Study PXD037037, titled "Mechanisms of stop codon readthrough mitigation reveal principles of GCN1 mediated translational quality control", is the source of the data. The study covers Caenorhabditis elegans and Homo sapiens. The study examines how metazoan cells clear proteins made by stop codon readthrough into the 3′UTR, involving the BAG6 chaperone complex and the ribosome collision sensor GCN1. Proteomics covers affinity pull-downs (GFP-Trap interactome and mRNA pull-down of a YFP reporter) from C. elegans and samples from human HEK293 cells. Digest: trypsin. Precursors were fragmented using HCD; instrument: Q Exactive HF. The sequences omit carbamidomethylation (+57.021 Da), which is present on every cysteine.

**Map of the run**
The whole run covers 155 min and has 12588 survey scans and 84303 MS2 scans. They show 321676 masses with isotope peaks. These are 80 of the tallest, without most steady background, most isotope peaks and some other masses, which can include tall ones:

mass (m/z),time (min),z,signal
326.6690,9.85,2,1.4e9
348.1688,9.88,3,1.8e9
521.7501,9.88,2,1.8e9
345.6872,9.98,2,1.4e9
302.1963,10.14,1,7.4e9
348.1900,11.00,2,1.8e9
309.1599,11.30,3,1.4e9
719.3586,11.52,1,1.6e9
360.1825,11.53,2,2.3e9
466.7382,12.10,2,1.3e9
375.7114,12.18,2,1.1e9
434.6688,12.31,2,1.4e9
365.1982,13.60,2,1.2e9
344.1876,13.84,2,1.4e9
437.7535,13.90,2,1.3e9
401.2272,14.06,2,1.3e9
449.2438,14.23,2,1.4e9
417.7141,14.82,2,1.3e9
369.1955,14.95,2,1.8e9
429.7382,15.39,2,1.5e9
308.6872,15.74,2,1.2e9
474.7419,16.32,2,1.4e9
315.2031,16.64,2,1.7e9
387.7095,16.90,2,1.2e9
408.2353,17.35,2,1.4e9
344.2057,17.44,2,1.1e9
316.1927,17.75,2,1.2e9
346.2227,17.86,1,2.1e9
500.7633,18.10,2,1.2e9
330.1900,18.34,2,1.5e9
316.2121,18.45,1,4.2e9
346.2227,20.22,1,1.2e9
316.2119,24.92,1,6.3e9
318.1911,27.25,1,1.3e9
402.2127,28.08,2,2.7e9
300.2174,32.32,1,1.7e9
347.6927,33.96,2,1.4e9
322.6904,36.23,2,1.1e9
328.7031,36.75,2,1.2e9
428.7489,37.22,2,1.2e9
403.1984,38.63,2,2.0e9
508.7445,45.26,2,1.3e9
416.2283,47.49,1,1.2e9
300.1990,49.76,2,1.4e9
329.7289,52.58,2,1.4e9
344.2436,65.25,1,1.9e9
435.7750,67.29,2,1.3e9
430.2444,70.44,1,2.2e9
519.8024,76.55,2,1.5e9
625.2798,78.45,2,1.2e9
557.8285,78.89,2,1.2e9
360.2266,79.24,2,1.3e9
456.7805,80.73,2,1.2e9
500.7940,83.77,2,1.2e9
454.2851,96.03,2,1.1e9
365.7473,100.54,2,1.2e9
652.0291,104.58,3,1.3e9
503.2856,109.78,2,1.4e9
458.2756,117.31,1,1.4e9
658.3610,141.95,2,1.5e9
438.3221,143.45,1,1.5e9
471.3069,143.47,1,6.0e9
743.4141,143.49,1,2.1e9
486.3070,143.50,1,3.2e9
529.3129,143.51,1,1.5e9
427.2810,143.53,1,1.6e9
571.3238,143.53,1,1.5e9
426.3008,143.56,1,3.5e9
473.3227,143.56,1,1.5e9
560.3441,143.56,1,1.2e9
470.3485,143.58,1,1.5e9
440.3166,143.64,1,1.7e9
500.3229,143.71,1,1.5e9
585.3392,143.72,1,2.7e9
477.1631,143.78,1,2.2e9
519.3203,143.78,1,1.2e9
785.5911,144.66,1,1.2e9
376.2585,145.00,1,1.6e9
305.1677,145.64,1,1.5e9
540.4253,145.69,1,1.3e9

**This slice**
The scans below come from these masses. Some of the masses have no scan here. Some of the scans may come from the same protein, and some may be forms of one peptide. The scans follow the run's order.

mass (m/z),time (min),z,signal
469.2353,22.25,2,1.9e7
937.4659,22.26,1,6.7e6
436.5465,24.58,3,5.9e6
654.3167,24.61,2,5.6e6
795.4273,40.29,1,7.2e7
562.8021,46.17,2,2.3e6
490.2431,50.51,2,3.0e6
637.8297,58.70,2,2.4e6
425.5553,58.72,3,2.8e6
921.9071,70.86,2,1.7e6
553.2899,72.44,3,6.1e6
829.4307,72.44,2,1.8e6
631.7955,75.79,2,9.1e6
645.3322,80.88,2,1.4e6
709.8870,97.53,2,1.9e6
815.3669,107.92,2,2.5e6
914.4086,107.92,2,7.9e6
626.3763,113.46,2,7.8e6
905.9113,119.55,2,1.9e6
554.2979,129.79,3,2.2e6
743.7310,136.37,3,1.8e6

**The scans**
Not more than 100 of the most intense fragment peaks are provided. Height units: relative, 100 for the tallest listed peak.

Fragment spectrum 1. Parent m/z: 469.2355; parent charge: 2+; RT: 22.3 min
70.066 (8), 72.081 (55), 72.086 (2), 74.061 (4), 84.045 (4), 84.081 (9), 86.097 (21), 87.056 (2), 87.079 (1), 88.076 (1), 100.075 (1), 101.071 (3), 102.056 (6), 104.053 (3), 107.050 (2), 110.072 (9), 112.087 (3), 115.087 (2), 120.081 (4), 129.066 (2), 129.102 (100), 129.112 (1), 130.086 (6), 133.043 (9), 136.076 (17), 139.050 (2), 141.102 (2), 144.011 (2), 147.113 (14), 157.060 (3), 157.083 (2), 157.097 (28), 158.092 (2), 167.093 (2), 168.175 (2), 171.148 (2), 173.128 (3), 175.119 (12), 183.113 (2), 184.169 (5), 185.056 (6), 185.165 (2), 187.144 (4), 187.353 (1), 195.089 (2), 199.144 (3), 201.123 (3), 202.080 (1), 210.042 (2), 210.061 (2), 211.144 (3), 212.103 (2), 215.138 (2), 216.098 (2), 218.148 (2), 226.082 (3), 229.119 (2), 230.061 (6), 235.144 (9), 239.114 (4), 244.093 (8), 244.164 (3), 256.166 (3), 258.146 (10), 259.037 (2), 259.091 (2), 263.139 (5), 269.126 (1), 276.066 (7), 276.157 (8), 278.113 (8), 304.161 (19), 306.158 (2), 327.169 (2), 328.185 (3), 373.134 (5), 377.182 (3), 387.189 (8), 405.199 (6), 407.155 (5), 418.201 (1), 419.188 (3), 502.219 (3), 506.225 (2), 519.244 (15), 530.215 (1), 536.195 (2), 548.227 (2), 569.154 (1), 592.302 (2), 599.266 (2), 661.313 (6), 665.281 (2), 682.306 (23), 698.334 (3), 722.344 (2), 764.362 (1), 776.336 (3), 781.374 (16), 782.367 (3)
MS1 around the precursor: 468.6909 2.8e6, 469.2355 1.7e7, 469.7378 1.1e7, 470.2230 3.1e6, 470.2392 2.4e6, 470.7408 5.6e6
Sequences that fit:
1. GVVYNEEK | 0.99
Labelled peaks:
ion	m/z
imm. V	72.08
imm. E-H2O	84.05
imm. K-NH3	84.08
imm. N	87.06
imm. E	102.06
a2	129.10
y1-NH3	130.09
imm. Y	136.08
y1	147.11
b2	157.10
internal VV-CO	171.15
internal VV	199.14
internal NE-CO	216.10
internal NE-H2O	226.08
internal VY-CO	235.14
internal NE	244.09
b3	256.17
y2-H2O	258.15
internal EE	259.09
internal VY	263.14
y2	276.16
internal YN	278.11
internal NEE	373.13
internal VYN	377.18
y3-H2O	387.19
y3	405.20
internal YNE	407.16
y4-NH3	502.22
internal VYNE	506.23
y4	519.24
y5-NH3	665.28
y5	682.31
y6	781.37

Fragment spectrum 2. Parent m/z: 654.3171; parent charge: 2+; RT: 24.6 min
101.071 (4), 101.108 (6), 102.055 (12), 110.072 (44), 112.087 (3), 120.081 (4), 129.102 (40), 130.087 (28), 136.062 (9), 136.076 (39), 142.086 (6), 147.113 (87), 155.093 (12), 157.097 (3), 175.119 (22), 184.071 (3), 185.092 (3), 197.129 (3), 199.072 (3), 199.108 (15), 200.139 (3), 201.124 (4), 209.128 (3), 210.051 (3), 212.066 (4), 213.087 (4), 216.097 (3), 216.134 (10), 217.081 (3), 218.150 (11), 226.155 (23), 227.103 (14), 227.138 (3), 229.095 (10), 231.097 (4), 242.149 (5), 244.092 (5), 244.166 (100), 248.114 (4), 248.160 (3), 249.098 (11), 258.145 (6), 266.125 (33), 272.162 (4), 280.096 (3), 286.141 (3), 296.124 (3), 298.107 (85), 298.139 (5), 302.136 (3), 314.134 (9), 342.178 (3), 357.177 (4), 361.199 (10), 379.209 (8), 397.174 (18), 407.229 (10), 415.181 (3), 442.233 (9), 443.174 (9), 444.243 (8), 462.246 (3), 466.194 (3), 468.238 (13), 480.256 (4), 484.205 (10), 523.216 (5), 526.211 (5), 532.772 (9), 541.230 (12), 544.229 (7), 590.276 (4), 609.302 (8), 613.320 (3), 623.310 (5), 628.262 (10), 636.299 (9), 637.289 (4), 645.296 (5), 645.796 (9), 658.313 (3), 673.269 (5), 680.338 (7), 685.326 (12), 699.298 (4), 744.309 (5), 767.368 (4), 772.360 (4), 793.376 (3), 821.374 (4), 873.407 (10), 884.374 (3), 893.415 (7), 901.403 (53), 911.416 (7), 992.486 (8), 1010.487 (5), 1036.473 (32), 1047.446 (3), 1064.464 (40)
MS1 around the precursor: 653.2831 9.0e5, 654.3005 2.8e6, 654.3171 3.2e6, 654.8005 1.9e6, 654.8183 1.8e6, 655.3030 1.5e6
Sequences that fit:
1. NEIRGDSEYPK | 0.99
Labelled peaks:
ion	m/z
imm. K	101.11
imm. E	102.06
imm. R-NH3	112.09
y1-H2O	129.10
y1-NH3	130.09
imm. Y	136.08
y1	147.11
a2	216.10
y2-H2O	226.16
y2-NH3	227.14
b2	244.09
y2	244.17
b3	357.18
y3	407.23
y9++	532.77
y5	623.31
p-NH3++	645.80
b6	685.33
b7	772.36
a8	873.41
b8-NH3	884.37
b8	901.40
a9	1036.47
b9-NH3	1047.45
b9	1064.46

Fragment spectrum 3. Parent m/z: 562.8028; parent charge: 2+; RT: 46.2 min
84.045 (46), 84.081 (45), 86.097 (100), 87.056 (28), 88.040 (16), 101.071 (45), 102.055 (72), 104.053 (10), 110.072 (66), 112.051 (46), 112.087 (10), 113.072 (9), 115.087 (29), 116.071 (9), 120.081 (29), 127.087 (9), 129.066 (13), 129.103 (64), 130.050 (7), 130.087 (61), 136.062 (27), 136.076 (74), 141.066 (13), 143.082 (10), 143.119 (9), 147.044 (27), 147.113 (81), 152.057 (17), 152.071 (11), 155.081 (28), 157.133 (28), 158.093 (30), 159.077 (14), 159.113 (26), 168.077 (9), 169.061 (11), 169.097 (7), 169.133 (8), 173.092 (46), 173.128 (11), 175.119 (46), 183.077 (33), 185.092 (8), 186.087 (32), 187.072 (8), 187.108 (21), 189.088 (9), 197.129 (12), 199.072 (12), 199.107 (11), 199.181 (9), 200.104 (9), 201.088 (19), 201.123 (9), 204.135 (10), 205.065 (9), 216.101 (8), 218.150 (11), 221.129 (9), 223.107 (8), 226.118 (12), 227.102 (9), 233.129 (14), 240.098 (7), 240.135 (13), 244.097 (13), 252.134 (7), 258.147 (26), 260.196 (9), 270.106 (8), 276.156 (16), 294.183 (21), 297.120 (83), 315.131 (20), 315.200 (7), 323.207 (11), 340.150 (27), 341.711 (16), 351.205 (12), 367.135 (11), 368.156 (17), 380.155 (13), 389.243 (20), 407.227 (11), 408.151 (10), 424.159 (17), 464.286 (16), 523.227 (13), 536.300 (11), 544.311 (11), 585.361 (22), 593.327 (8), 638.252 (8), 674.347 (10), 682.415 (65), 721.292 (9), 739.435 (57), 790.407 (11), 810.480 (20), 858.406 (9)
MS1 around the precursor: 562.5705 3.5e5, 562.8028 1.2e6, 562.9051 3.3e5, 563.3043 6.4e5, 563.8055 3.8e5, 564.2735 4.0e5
Sequences that fit:
1. EANAGPPVIEK | 0.99
Labelled peaks:
ion	m/z
imm. E-H2O	84.05
imm. K-NH3	84.08
imm. L/I	86.10
imm. N	87.06
a1	102.06
y1-H2O	129.10
y1-NH3	130.09
y1	147.11
a2	173.09
b2-H2O	183.08
b2	201.09
internal AGP	226.12
internal GPP	252.13
y2-H2O	258.15
y2	276.16
internal PPV	294.18
b3-H2O	297.12
b3	315.13
y6++	341.71
internal GPPV	351.21
b4-H2O	368.16
y3	389.24
y5	585.36
y6	682.42
y7	739.44
y8	810.48

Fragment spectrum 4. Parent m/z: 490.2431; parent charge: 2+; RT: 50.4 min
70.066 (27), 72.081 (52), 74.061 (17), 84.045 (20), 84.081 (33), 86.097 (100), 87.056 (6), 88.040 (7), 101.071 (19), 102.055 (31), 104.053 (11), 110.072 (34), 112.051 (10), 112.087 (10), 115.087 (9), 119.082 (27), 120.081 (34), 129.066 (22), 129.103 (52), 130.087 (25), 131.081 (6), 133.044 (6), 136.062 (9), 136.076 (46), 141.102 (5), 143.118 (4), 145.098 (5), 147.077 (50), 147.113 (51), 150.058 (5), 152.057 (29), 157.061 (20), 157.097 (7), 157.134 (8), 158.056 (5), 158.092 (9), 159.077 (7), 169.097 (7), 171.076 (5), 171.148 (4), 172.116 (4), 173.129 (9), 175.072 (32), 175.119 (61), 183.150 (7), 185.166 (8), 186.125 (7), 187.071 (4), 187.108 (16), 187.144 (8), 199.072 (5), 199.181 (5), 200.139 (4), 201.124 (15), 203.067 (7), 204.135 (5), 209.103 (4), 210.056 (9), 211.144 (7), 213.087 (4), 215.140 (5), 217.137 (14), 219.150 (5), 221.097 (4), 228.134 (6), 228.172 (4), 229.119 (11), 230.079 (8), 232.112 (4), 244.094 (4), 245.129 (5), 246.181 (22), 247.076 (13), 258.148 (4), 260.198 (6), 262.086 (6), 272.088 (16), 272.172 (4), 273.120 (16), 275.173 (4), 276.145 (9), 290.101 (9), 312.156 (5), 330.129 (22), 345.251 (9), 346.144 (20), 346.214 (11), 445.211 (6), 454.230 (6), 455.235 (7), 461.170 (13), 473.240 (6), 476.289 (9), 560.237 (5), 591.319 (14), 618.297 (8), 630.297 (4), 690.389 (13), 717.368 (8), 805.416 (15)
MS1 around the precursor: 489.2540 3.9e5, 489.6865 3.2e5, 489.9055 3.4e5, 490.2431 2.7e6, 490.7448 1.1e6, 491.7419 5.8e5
Sequences that fit:
1. SSDVDMVVK | 0.99
Labelled peaks:
ion	m/z
imm. V	72.08
imm. K-NH3	84.08
imm. D	88.04
imm. M	104.05
y1-H2O	129.10
y1-NH3	130.09
a2	147.08
y1	147.11
b2-H2O	157.06
b2	175.07
y2-H2O	228.17
y2	246.18
b3-H2O	272.09
b3	290.10
internal DVD	330.13
y3	345.25
internal VDM	346.14
internal VDMV	445.21
internal DVDM	461.17
y4	476.29
y5	591.32
y6	690.39
y7	805.42

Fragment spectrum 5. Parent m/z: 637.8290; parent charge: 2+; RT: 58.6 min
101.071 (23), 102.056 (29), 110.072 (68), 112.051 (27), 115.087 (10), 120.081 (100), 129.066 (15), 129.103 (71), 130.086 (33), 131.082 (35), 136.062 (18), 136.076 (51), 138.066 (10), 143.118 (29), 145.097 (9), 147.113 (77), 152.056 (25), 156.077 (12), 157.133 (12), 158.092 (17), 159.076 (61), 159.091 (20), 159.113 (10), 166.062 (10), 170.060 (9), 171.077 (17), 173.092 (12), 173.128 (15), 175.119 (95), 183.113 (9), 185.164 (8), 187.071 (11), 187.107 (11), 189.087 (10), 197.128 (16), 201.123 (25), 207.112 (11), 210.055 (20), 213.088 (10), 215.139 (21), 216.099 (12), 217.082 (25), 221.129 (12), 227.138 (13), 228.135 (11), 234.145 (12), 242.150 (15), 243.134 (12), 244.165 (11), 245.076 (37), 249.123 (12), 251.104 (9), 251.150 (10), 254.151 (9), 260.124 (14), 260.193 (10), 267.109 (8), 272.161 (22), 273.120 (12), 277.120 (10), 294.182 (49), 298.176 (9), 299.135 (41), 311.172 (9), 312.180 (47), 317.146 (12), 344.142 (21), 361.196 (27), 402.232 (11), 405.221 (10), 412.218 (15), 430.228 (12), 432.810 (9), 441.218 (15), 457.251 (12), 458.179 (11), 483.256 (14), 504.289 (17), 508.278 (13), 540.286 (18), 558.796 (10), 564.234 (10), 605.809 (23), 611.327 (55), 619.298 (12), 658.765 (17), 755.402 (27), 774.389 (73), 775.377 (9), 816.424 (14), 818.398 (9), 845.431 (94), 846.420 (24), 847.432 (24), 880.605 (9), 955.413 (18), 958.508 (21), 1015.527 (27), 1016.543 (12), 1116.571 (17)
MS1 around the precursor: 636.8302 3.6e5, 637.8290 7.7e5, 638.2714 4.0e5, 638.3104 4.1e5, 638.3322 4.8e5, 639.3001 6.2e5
Sequences that fit:
1. SATGLAYAVEHR | 0.99
Labelled peaks:
ion	m/z
imm. E	102.06
imm. H	110.07
a2	131.08
imm. Y	136.08
y1-NH3	158.09
b2	159.08
y1	175.12
internal GLA	242.15
internal TGL-H2O	254.15
b3	260.12
internal TGL	272.16
b4-H2O	299.14
y2	312.18
b4	317.15
a5	402.23
b5-H2O	412.22
b5	430.23
y3	441.22
b6-H2O	483.26
y9++	508.28
y4	540.29
y10++	558.80
y5	611.33
y6	774.39
b9-H2O	816.42
y7	845.43
y8	958.51
y9	1015.53
y10	1116.57

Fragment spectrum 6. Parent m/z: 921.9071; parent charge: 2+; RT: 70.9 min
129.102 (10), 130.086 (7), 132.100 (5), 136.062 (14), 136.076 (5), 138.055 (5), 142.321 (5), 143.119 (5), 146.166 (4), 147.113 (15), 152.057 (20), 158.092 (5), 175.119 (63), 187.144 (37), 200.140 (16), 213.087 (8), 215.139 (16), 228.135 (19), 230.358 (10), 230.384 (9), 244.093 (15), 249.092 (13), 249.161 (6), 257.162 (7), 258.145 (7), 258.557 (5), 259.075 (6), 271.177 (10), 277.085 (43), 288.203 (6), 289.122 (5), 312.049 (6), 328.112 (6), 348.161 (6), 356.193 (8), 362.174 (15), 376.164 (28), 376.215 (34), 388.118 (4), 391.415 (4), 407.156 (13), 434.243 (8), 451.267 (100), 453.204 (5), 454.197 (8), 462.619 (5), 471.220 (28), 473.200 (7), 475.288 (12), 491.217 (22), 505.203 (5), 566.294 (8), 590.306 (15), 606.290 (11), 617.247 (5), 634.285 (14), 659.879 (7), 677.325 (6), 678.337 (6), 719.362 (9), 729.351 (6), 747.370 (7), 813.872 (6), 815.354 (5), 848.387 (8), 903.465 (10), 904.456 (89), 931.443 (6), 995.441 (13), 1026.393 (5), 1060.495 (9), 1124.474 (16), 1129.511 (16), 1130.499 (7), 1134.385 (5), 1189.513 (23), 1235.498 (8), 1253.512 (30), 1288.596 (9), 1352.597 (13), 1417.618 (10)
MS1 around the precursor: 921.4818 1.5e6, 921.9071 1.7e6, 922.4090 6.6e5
Sequences that fit:
1. TIM[+15.9949]EVEEM[+15.9949]EEDVTQK | 0.99
Labelled peaks:
ion	m/z
y1-H2O	129.10
y1-NH3	130.09
y1	147.11
a2	187.14
b2	215.14
y2-H2O	257.16
y2-NH3	258.15
b3	362.17
y3	376.22
b4-H2O	473.20
y4	475.29
b4	491.22
y5	590.31
y6	719.36
b7	848.39
y8-CH4SO	931.44
y8	995.44
y9	1124.47
b10-H2O	1235.50
b10	1253.51
y11-CH4SO	1288.60
y11	1352.60

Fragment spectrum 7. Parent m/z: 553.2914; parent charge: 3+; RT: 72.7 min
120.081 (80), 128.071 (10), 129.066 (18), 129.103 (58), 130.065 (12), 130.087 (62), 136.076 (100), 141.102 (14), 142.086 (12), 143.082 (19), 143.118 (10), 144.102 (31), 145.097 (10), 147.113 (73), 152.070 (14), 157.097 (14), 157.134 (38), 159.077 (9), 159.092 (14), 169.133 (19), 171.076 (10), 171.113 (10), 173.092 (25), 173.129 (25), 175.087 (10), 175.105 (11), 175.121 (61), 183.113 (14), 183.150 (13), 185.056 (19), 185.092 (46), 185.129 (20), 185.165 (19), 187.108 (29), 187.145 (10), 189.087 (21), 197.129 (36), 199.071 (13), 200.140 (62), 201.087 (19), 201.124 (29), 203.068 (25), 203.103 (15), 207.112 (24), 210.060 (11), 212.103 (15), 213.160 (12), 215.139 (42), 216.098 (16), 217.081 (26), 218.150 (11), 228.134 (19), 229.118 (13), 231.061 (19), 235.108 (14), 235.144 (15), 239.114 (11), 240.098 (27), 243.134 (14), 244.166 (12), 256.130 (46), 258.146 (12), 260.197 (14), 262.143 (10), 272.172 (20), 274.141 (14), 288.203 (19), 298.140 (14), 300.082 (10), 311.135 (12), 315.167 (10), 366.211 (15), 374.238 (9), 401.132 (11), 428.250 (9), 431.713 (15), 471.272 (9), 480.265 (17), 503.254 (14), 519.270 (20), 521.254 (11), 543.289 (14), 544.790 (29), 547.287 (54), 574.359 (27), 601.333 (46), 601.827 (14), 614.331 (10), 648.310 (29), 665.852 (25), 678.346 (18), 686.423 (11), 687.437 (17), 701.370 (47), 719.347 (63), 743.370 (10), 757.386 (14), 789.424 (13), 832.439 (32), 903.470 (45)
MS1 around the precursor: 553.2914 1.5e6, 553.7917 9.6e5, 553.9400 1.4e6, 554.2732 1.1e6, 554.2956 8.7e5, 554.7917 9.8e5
Sequences that fit:
1. QQAELEIDREGLTR | 0.99
Labelled peaks:
ion	m/z
y1	175.12
b2-H2O	239.11
b2-NH3	240.10
b3-NH3	311.14
y6++	366.21
y8++	480.27
y9++	544.79
p-H2O+++	547.29
y10++	601.33
y11++	665.85
y12++	701.37

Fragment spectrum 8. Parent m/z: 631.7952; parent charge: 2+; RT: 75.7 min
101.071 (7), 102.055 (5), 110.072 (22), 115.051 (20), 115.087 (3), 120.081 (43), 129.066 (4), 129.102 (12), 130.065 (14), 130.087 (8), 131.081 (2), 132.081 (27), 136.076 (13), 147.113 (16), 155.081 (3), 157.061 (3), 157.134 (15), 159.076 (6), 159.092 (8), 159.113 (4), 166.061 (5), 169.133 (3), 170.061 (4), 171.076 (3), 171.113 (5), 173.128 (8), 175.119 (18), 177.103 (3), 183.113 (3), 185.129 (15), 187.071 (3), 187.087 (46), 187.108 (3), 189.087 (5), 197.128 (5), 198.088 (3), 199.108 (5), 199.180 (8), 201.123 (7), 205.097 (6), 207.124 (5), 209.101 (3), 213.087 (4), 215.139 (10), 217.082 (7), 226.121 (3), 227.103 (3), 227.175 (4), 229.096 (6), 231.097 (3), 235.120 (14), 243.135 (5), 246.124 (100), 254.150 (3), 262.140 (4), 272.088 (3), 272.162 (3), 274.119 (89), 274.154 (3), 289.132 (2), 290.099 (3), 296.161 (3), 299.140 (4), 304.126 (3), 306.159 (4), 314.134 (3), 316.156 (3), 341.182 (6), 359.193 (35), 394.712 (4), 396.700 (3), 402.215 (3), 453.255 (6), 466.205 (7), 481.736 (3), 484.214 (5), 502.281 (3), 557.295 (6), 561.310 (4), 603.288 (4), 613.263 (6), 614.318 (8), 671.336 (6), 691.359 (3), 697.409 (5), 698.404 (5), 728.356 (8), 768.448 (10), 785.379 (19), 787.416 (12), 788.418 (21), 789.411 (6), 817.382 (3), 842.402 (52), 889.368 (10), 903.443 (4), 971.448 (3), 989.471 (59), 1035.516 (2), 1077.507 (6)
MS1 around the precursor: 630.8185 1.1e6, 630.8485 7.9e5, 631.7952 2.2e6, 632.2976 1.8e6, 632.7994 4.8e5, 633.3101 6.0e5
Sequences that fit:
1. SWFGGGGGPTPDK | 0.99
Labelled peaks:
ion	m/z
internal GG	115.05
imm. F	120.08
y1-H2O	129.10
y1-NH3	130.09
y1	147.11
internal GP	155.08
imm. W	159.09
internal PT-CO	171.11
internal FG-CO	177.10
internal PT	199.11
internal FG	205.10
internal PD	213.09
internal GGGG	229.10
a2	246.12
y2	262.14
b2	274.12
internal PTP	296.16
internal TPD	314.13
y3-H2O	341.18
y3	359.19
y5	557.30
y6	614.32
y7	671.34
y8	728.36
y9	785.38
y10	842.40
y11	989.47

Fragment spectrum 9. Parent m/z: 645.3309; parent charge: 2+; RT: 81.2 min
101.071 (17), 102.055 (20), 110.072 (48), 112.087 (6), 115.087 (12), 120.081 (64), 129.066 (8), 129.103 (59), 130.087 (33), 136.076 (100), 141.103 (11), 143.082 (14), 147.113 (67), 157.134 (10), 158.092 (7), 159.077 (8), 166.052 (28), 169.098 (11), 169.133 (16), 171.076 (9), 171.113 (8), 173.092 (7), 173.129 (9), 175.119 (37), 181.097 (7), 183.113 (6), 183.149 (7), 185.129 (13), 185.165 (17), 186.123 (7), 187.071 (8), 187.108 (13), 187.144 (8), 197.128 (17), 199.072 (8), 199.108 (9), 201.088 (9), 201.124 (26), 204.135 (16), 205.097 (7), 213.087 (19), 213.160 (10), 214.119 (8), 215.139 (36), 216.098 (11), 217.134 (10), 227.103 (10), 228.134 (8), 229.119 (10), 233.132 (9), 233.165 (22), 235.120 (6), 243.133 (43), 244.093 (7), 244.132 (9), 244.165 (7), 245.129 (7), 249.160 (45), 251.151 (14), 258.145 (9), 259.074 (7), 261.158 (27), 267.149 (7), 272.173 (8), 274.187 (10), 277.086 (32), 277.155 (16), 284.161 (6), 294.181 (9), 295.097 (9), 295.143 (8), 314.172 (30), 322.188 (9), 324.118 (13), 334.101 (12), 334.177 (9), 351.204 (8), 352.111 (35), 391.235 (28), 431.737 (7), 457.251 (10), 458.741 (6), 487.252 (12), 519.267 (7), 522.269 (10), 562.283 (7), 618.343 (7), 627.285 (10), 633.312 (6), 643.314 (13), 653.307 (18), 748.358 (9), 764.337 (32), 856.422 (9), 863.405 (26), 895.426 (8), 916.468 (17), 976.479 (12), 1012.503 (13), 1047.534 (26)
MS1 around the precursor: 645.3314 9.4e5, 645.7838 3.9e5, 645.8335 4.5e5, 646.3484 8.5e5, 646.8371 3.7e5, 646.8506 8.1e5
Sequences that fit:
1. IEALVNMNTER | 0.99
Labelled peaks:
ion	m/z
imm. E	102.06
imm. R-NH3	112.09
y1-NH3	158.09
y1	175.12
a2	215.14
b2	243.13
b3	314.17
y6	764.34
y7	863.41
y9	1047.53

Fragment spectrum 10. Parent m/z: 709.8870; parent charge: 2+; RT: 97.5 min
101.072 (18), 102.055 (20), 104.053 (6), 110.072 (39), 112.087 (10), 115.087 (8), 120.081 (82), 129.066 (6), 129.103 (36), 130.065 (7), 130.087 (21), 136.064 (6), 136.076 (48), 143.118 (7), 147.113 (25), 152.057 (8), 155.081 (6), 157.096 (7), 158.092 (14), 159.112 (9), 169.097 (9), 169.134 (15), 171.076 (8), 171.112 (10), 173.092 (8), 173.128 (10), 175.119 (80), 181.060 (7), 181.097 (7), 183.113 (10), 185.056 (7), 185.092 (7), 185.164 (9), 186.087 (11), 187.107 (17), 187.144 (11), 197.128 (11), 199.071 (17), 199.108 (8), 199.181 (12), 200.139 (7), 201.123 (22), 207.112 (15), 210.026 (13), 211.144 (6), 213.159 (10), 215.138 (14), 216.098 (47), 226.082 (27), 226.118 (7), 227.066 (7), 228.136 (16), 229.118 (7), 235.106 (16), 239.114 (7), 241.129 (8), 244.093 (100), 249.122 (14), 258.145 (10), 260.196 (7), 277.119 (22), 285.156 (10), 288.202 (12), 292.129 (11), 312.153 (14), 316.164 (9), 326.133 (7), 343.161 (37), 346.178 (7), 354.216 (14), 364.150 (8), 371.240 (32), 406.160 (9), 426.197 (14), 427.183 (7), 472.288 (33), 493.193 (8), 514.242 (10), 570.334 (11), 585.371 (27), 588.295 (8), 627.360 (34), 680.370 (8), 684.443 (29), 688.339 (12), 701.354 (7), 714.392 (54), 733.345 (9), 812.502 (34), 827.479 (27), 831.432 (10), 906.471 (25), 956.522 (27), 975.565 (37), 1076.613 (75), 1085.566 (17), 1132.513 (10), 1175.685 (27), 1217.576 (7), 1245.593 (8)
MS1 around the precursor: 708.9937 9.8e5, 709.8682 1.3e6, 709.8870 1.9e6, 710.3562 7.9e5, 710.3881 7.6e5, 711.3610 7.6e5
Sequences that fit:
1. NEVTYQVLTPVR | 0.99
Labelled peaks:
ion	m/z
imm. Q	101.07
imm. E	102.06
imm. R-NH3	112.09
imm. Y	136.08
y1-NH3	158.09
y1	175.12
a2	216.10
b2-H2O	226.08
b2-NH3	227.07
b2	244.09
b3-NH3	326.13
b3	343.16
y3-NH3	354.22
y3	371.24
b4-H2O	426.20
b4-NH3	427.18
y4	472.29
y5	585.37
y6	684.44
y7	812.50
y8	975.57
y9	1076.61
y10	1175.69

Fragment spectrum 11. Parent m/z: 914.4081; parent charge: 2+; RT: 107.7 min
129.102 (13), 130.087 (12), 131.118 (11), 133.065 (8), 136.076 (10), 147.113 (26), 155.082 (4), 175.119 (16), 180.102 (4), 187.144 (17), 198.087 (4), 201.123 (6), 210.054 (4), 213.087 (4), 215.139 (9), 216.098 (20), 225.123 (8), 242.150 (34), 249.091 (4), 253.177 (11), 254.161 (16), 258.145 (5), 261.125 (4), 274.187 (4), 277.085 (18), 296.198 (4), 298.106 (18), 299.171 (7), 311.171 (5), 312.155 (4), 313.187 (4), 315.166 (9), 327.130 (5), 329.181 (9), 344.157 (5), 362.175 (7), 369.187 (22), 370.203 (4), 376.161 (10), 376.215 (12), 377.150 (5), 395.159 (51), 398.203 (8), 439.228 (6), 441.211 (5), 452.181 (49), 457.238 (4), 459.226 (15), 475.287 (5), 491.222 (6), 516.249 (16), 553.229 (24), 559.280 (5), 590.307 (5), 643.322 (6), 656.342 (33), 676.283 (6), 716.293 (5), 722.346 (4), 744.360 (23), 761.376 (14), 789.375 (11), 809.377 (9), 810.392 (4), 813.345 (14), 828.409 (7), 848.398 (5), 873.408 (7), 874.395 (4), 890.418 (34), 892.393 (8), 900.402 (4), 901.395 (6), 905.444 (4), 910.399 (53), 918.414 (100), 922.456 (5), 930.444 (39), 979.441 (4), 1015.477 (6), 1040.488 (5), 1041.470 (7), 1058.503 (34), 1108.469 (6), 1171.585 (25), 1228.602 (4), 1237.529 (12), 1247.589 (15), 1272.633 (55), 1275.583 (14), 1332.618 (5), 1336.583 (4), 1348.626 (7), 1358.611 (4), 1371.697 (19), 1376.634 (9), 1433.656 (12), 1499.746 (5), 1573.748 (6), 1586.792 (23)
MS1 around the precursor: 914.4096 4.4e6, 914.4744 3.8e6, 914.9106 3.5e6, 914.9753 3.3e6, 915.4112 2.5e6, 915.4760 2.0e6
Sequences that fit:
1. TIM[+15.9949]EVEEMEEDVTQK isolated at M+1 | 0.90
Labelled peaks:
ion	m/z
y1-H2O	129.10
y1-NH3	130.09
y1	147.11
a2	187.14
b2	215.14
y2-NH3	258.15
b3	362.18
y3	376.22
y4	475.29
b4	491.22
y5	590.31
y7	848.40
y8	979.44
b9	1108.47
y10	1237.53
y11	1336.58

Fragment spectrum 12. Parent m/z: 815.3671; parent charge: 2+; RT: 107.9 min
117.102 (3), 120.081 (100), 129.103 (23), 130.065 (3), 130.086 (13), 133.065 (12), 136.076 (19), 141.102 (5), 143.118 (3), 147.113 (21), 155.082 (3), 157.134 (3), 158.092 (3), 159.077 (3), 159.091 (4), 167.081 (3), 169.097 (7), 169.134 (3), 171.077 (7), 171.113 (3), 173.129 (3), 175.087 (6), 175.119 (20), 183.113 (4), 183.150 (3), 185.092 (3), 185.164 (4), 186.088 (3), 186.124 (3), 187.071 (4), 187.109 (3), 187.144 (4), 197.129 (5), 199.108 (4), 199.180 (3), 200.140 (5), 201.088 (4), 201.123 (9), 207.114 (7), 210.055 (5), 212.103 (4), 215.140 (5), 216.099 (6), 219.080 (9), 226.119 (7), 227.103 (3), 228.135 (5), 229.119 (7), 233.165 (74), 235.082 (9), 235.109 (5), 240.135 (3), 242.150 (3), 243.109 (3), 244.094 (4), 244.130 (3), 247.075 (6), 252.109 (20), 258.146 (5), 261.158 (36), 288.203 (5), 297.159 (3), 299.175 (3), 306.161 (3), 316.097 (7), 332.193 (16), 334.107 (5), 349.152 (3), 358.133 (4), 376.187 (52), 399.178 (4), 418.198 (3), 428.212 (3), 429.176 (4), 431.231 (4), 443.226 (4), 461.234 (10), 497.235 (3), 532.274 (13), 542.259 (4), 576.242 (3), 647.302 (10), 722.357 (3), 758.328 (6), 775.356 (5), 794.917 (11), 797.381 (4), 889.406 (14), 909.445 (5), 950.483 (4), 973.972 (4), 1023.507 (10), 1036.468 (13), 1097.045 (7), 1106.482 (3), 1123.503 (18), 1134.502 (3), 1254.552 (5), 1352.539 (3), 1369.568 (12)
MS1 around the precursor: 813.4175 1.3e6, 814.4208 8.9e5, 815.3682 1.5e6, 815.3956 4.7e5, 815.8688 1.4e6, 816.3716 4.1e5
Sequences that fit:
1. FLDMSFNQDAEANK | 0.99
Labelled peaks:
ion	m/z
imm. F	120.08
y1-H2O	129.10
y1-NH3	130.09
y1	147.11
internal AN-CO	158.09
internal DA-CO	159.08
internal AN	186.09
internal DA	187.07
internal AE	201.09
internal LD-CO	201.12
internal SF-CO	207.11
internal QD-CO	216.10
internal MS	219.08
internal LD	229.12
a2	233.17
internal SF	235.11
internal NQ	243.11
internal QD	244.09
y2-NH3	244.13
internal DM	247.08
b2	261.16
internal DMS-H2O	316.10
y3	332.19
internal DMS	334.11
internal SFN	349.15
internal NQD	358.13
b3	376.19
internal NQDA	429.18
y4-H2O	443.23
y4	461.23
y5	532.27
b5-H2O	576.24
y6	647.30
y7-NH3	758.33
y7	775.36
y8	889.41
y9	1036.47
y10-NH3	1106.48
y10	1123.50
y11	1254.55
b12-NH3	1352.54
b12	1369.57

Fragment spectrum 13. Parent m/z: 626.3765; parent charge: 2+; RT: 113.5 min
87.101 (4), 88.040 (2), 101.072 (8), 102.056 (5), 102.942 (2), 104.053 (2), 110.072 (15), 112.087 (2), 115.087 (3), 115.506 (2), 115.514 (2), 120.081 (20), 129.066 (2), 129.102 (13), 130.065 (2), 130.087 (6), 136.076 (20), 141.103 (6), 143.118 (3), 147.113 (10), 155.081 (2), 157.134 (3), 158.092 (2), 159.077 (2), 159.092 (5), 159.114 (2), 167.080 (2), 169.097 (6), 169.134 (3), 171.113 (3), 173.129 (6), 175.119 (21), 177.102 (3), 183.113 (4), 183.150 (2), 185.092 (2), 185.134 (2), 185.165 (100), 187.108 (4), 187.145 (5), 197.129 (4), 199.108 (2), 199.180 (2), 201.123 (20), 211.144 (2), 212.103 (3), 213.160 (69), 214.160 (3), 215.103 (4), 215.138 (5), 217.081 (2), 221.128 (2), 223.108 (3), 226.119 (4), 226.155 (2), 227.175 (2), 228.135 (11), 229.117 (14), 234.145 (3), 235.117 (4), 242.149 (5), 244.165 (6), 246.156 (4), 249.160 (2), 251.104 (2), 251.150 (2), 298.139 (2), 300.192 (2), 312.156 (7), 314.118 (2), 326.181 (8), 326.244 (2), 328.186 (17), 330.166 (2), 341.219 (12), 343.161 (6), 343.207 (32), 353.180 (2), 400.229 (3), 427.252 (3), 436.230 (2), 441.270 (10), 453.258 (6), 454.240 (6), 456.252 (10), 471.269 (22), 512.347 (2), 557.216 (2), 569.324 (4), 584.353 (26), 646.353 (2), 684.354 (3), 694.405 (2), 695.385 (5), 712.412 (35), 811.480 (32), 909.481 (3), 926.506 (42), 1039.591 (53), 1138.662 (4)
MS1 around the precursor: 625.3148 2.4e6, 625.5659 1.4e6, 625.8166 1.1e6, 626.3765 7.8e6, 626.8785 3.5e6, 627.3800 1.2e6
Sequences that fit:
1. LVLDVQIQPAR | 0.99
Labelled peaks:
ion	m/z
imm. D	88.04
imm. Q	101.07
imm. R-NH3	112.09
internal PA-CO	141.10
y1-NH3	158.09
internal PA	169.10
y1	175.12
a2	185.17
internal DV-CO	187.11
internal LD-CO	201.12
b2	213.16
internal DV	215.10
internal QP	226.12
internal VQ	228.14
internal LD	229.12
internal QI	242.15
y2	246.16
y3-NH3	326.18
b3	326.24
internal VLD	328.19
internal VQI	341.22
internal DVQ	343.16
y3	343.21
internal VLDV	427.25
b4	441.27
y4-H2O	453.26
y4-NH3	454.24
y4	471.27
y5	584.35
y6-NH3	695.39
y6	712.41
y7	811.48
y8-NH3	909.48
y8	926.51
y9	1039.59
y10	1138.66

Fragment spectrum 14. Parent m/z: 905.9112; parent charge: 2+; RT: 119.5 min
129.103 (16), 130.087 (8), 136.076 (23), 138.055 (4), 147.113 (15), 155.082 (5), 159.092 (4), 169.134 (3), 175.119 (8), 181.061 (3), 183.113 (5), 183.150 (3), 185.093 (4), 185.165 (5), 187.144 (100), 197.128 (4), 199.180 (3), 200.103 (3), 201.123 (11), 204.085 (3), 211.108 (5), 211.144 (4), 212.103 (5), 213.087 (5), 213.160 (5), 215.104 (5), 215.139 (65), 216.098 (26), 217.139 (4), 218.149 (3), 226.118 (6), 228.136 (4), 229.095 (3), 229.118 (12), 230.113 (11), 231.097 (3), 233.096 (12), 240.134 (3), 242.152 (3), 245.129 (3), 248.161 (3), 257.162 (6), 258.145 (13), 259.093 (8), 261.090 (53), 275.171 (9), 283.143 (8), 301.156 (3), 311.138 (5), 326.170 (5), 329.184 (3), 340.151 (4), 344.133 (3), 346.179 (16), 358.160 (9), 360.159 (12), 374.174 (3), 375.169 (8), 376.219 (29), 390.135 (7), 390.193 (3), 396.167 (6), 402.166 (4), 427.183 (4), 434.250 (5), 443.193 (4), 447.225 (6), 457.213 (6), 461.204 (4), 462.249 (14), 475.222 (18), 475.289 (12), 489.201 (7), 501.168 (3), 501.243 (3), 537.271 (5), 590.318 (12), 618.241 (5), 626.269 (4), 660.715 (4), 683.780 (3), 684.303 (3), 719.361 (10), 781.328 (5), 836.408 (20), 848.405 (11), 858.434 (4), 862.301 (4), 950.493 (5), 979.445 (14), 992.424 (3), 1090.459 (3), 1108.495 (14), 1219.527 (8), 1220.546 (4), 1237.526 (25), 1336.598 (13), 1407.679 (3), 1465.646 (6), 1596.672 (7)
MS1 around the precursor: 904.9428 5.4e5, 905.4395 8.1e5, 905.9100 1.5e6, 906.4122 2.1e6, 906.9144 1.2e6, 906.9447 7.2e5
Relative to scan 6, the neutral mass is about 31.99 Da lighter. Shared peaks include scan 6's b2, y1, y3, y4, y5 and y6.
Sequences that fit:
1. TIMEVEEMEEDVTQK | 0.99
Labelled peaks:
ion	m/z
y1-H2O	129.10
y1-NH3	130.09
y1	147.11
internal VT-H2O	183.11
a2	187.14
b2-H2O	197.13
internal VT	201.12
internal EV-H2O	211.11
internal TQ-H2O	212.10
internal DV	215.10
b2	215.14
internal EV	229.12
internal TQ	230.11
internal EE-CO	231.10
internal ME-CO	233.10
y2-H2O	257.16
y2-NH3	258.15
internal EE	259.09
internal ME	261.09
y2	275.17
internal VTQ	329.18
internal EVE-H2O	340.15
b3	346.18
internal EVE	358.16
internal MEV	360.16
internal IME	374.17
y3	376.22
internal EEM	390.14
a4	447.23
b4-H2O	457.21
b4	475.22
y4	475.29
internal MEVE	489.20
y5	590.32
y6	719.36
y7	848.41
y8	979.45
y9-H2O	1090.46
y9	1108.50
y10-H2O	1219.53
y10	1237.53
y11	1336.60
y12	1465.65
y13	1596.67

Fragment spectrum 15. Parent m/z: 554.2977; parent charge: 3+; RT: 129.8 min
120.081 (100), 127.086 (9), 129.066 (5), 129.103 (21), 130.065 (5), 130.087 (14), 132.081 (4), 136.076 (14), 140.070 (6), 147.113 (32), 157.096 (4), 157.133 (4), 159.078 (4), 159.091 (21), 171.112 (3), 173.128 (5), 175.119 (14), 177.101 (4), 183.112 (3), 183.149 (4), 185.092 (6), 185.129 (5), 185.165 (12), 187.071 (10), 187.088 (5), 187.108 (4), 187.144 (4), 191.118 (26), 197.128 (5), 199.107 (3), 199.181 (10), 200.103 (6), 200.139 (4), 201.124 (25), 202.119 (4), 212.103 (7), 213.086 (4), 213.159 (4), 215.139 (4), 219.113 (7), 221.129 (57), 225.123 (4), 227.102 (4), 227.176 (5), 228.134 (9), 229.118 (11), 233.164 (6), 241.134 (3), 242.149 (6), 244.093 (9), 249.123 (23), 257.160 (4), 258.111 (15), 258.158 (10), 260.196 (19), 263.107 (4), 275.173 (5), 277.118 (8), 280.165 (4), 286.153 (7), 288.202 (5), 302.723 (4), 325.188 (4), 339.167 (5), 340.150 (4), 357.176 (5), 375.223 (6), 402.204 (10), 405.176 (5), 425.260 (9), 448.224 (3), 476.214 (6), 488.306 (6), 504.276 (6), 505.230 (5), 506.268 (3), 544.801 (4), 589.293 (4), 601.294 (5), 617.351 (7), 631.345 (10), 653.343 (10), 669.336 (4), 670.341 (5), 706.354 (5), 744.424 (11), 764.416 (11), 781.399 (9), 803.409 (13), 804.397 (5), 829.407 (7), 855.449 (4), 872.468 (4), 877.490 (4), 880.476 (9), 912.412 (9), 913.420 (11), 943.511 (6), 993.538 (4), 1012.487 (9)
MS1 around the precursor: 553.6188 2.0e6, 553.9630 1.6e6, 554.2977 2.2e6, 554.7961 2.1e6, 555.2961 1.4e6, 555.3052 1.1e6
Sequences that fit:
1. AFGEALQAQLNELQK isolated at M+1 | 0.99
Labelled peaks:
ion	m/z
imm. F	120.08
y1-H2O	129.10
y1-NH3	130.09
y1	147.11
a2	191.12
b2	219.11
y2-H2O	257.16
internal GEA	258.11
y2	275.17
internal LNE-H2O	339.17
internal LNE	357.18
b4	405.18
b5	476.21
b6	589.29
y5	631.35
y6	744.42
y7-NH3	855.45
y7	872.47
y8	943.51

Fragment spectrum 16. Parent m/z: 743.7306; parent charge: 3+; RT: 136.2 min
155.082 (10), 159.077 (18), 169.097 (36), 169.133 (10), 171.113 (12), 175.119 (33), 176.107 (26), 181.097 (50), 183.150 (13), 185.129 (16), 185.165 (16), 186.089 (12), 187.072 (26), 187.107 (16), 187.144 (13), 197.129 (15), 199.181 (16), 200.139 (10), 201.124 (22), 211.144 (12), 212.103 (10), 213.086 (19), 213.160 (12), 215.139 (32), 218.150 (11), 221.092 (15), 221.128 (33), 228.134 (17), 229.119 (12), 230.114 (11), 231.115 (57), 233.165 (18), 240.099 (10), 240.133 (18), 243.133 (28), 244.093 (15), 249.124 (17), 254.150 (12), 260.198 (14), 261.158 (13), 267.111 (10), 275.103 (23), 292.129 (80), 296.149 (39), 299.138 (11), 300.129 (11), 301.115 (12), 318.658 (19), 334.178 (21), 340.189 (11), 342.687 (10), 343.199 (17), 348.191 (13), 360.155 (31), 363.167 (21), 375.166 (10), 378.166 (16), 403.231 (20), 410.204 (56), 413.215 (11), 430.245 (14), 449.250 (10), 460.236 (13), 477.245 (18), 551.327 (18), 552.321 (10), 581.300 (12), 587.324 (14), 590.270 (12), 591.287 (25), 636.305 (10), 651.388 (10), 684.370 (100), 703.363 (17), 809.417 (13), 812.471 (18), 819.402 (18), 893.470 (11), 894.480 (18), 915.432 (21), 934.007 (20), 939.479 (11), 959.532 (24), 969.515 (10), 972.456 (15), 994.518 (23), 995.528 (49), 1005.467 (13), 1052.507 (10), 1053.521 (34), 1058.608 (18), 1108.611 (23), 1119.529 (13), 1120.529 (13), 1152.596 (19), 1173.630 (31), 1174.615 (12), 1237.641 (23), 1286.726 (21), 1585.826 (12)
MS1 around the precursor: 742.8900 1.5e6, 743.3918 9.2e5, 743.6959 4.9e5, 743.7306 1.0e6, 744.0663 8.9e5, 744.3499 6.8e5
Sequences that fit:
1. YQAPAINNAIDVFKPPESVR | 0.99
Labelled peaks:
ion	m/z
y1	175.12
internal APA	240.13
b2-NH3	275.10
b2	292.13
internal NNA	300.13
y6-NH3++	334.18
y6++	342.69
b3	363.17
internal AINN	413.22
y5	587.32
y6	684.37
y7	812.47
y17++	934.01
y8	959.53
y18++	969.52
y9	1058.61
y10	1173.63
y11	1286.73
y14	1585.83

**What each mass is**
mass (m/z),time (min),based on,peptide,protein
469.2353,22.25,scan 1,GVVYNEEK,vps-13a
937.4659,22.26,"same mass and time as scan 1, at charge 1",GVVYNEEK,vps-13a
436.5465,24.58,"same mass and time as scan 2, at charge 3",NEIRGDSEYPK,vps-13a
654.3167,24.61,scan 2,NEIRGDSEYPK,vps-13a
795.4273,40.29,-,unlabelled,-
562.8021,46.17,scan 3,EANAGPPVIEK,vps-13a
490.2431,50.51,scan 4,SSDVDMVVK,vps-13a
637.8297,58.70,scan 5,SATGLAYAVEHR,vps-13a
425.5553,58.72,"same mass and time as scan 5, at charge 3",SATGLAYAVEHR,vps-13a
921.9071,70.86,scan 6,TIM[+15.9949]EVEEM[+15.9949]EEDVTQK,vps-13a
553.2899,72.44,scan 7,QQAELEIDREGLTR,vps-13a
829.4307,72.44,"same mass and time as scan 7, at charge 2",QQAELEIDREGLTR,vps-13a
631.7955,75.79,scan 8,SWFGGGGGPTPDK,vps-13a
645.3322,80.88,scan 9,IEALVNMNTER,vps-13a
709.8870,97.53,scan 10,NEVTYQVLTPVR,vps-13a
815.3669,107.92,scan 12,FLDMSFNQDAEANK,vps-13a
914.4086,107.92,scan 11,TIM[+15.9949]EVEEMEEDVTQK isolated at M+1,vps-13a
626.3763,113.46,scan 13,LVLDVQIQPAR,vps-13a
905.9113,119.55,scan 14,TIMEVEEMEEDVTQK,vps-13a
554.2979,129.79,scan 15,AFGEALQAQLNELQK isolated at M+1,vps-13a
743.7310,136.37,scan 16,YQAPAINNAIDVFKPPESVR,vps-13a

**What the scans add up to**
- Scans 1, 2, 3, 4, 5, 6, 7, 8, 9, 10, 11, 12, 13, 14, 15 and 16: 14 peptides of Vacuolar protein sorting-associated protein 13 (vps-13a, Q94010). These scans cover residues 95-102, 405-418, 432-444, 583-602, 621-632, 635-645, 809-823, 969-983, 1134-1142, 1238-1248, 1374-1384, 1473-1486 and 1628-1650 of its 3212 residues.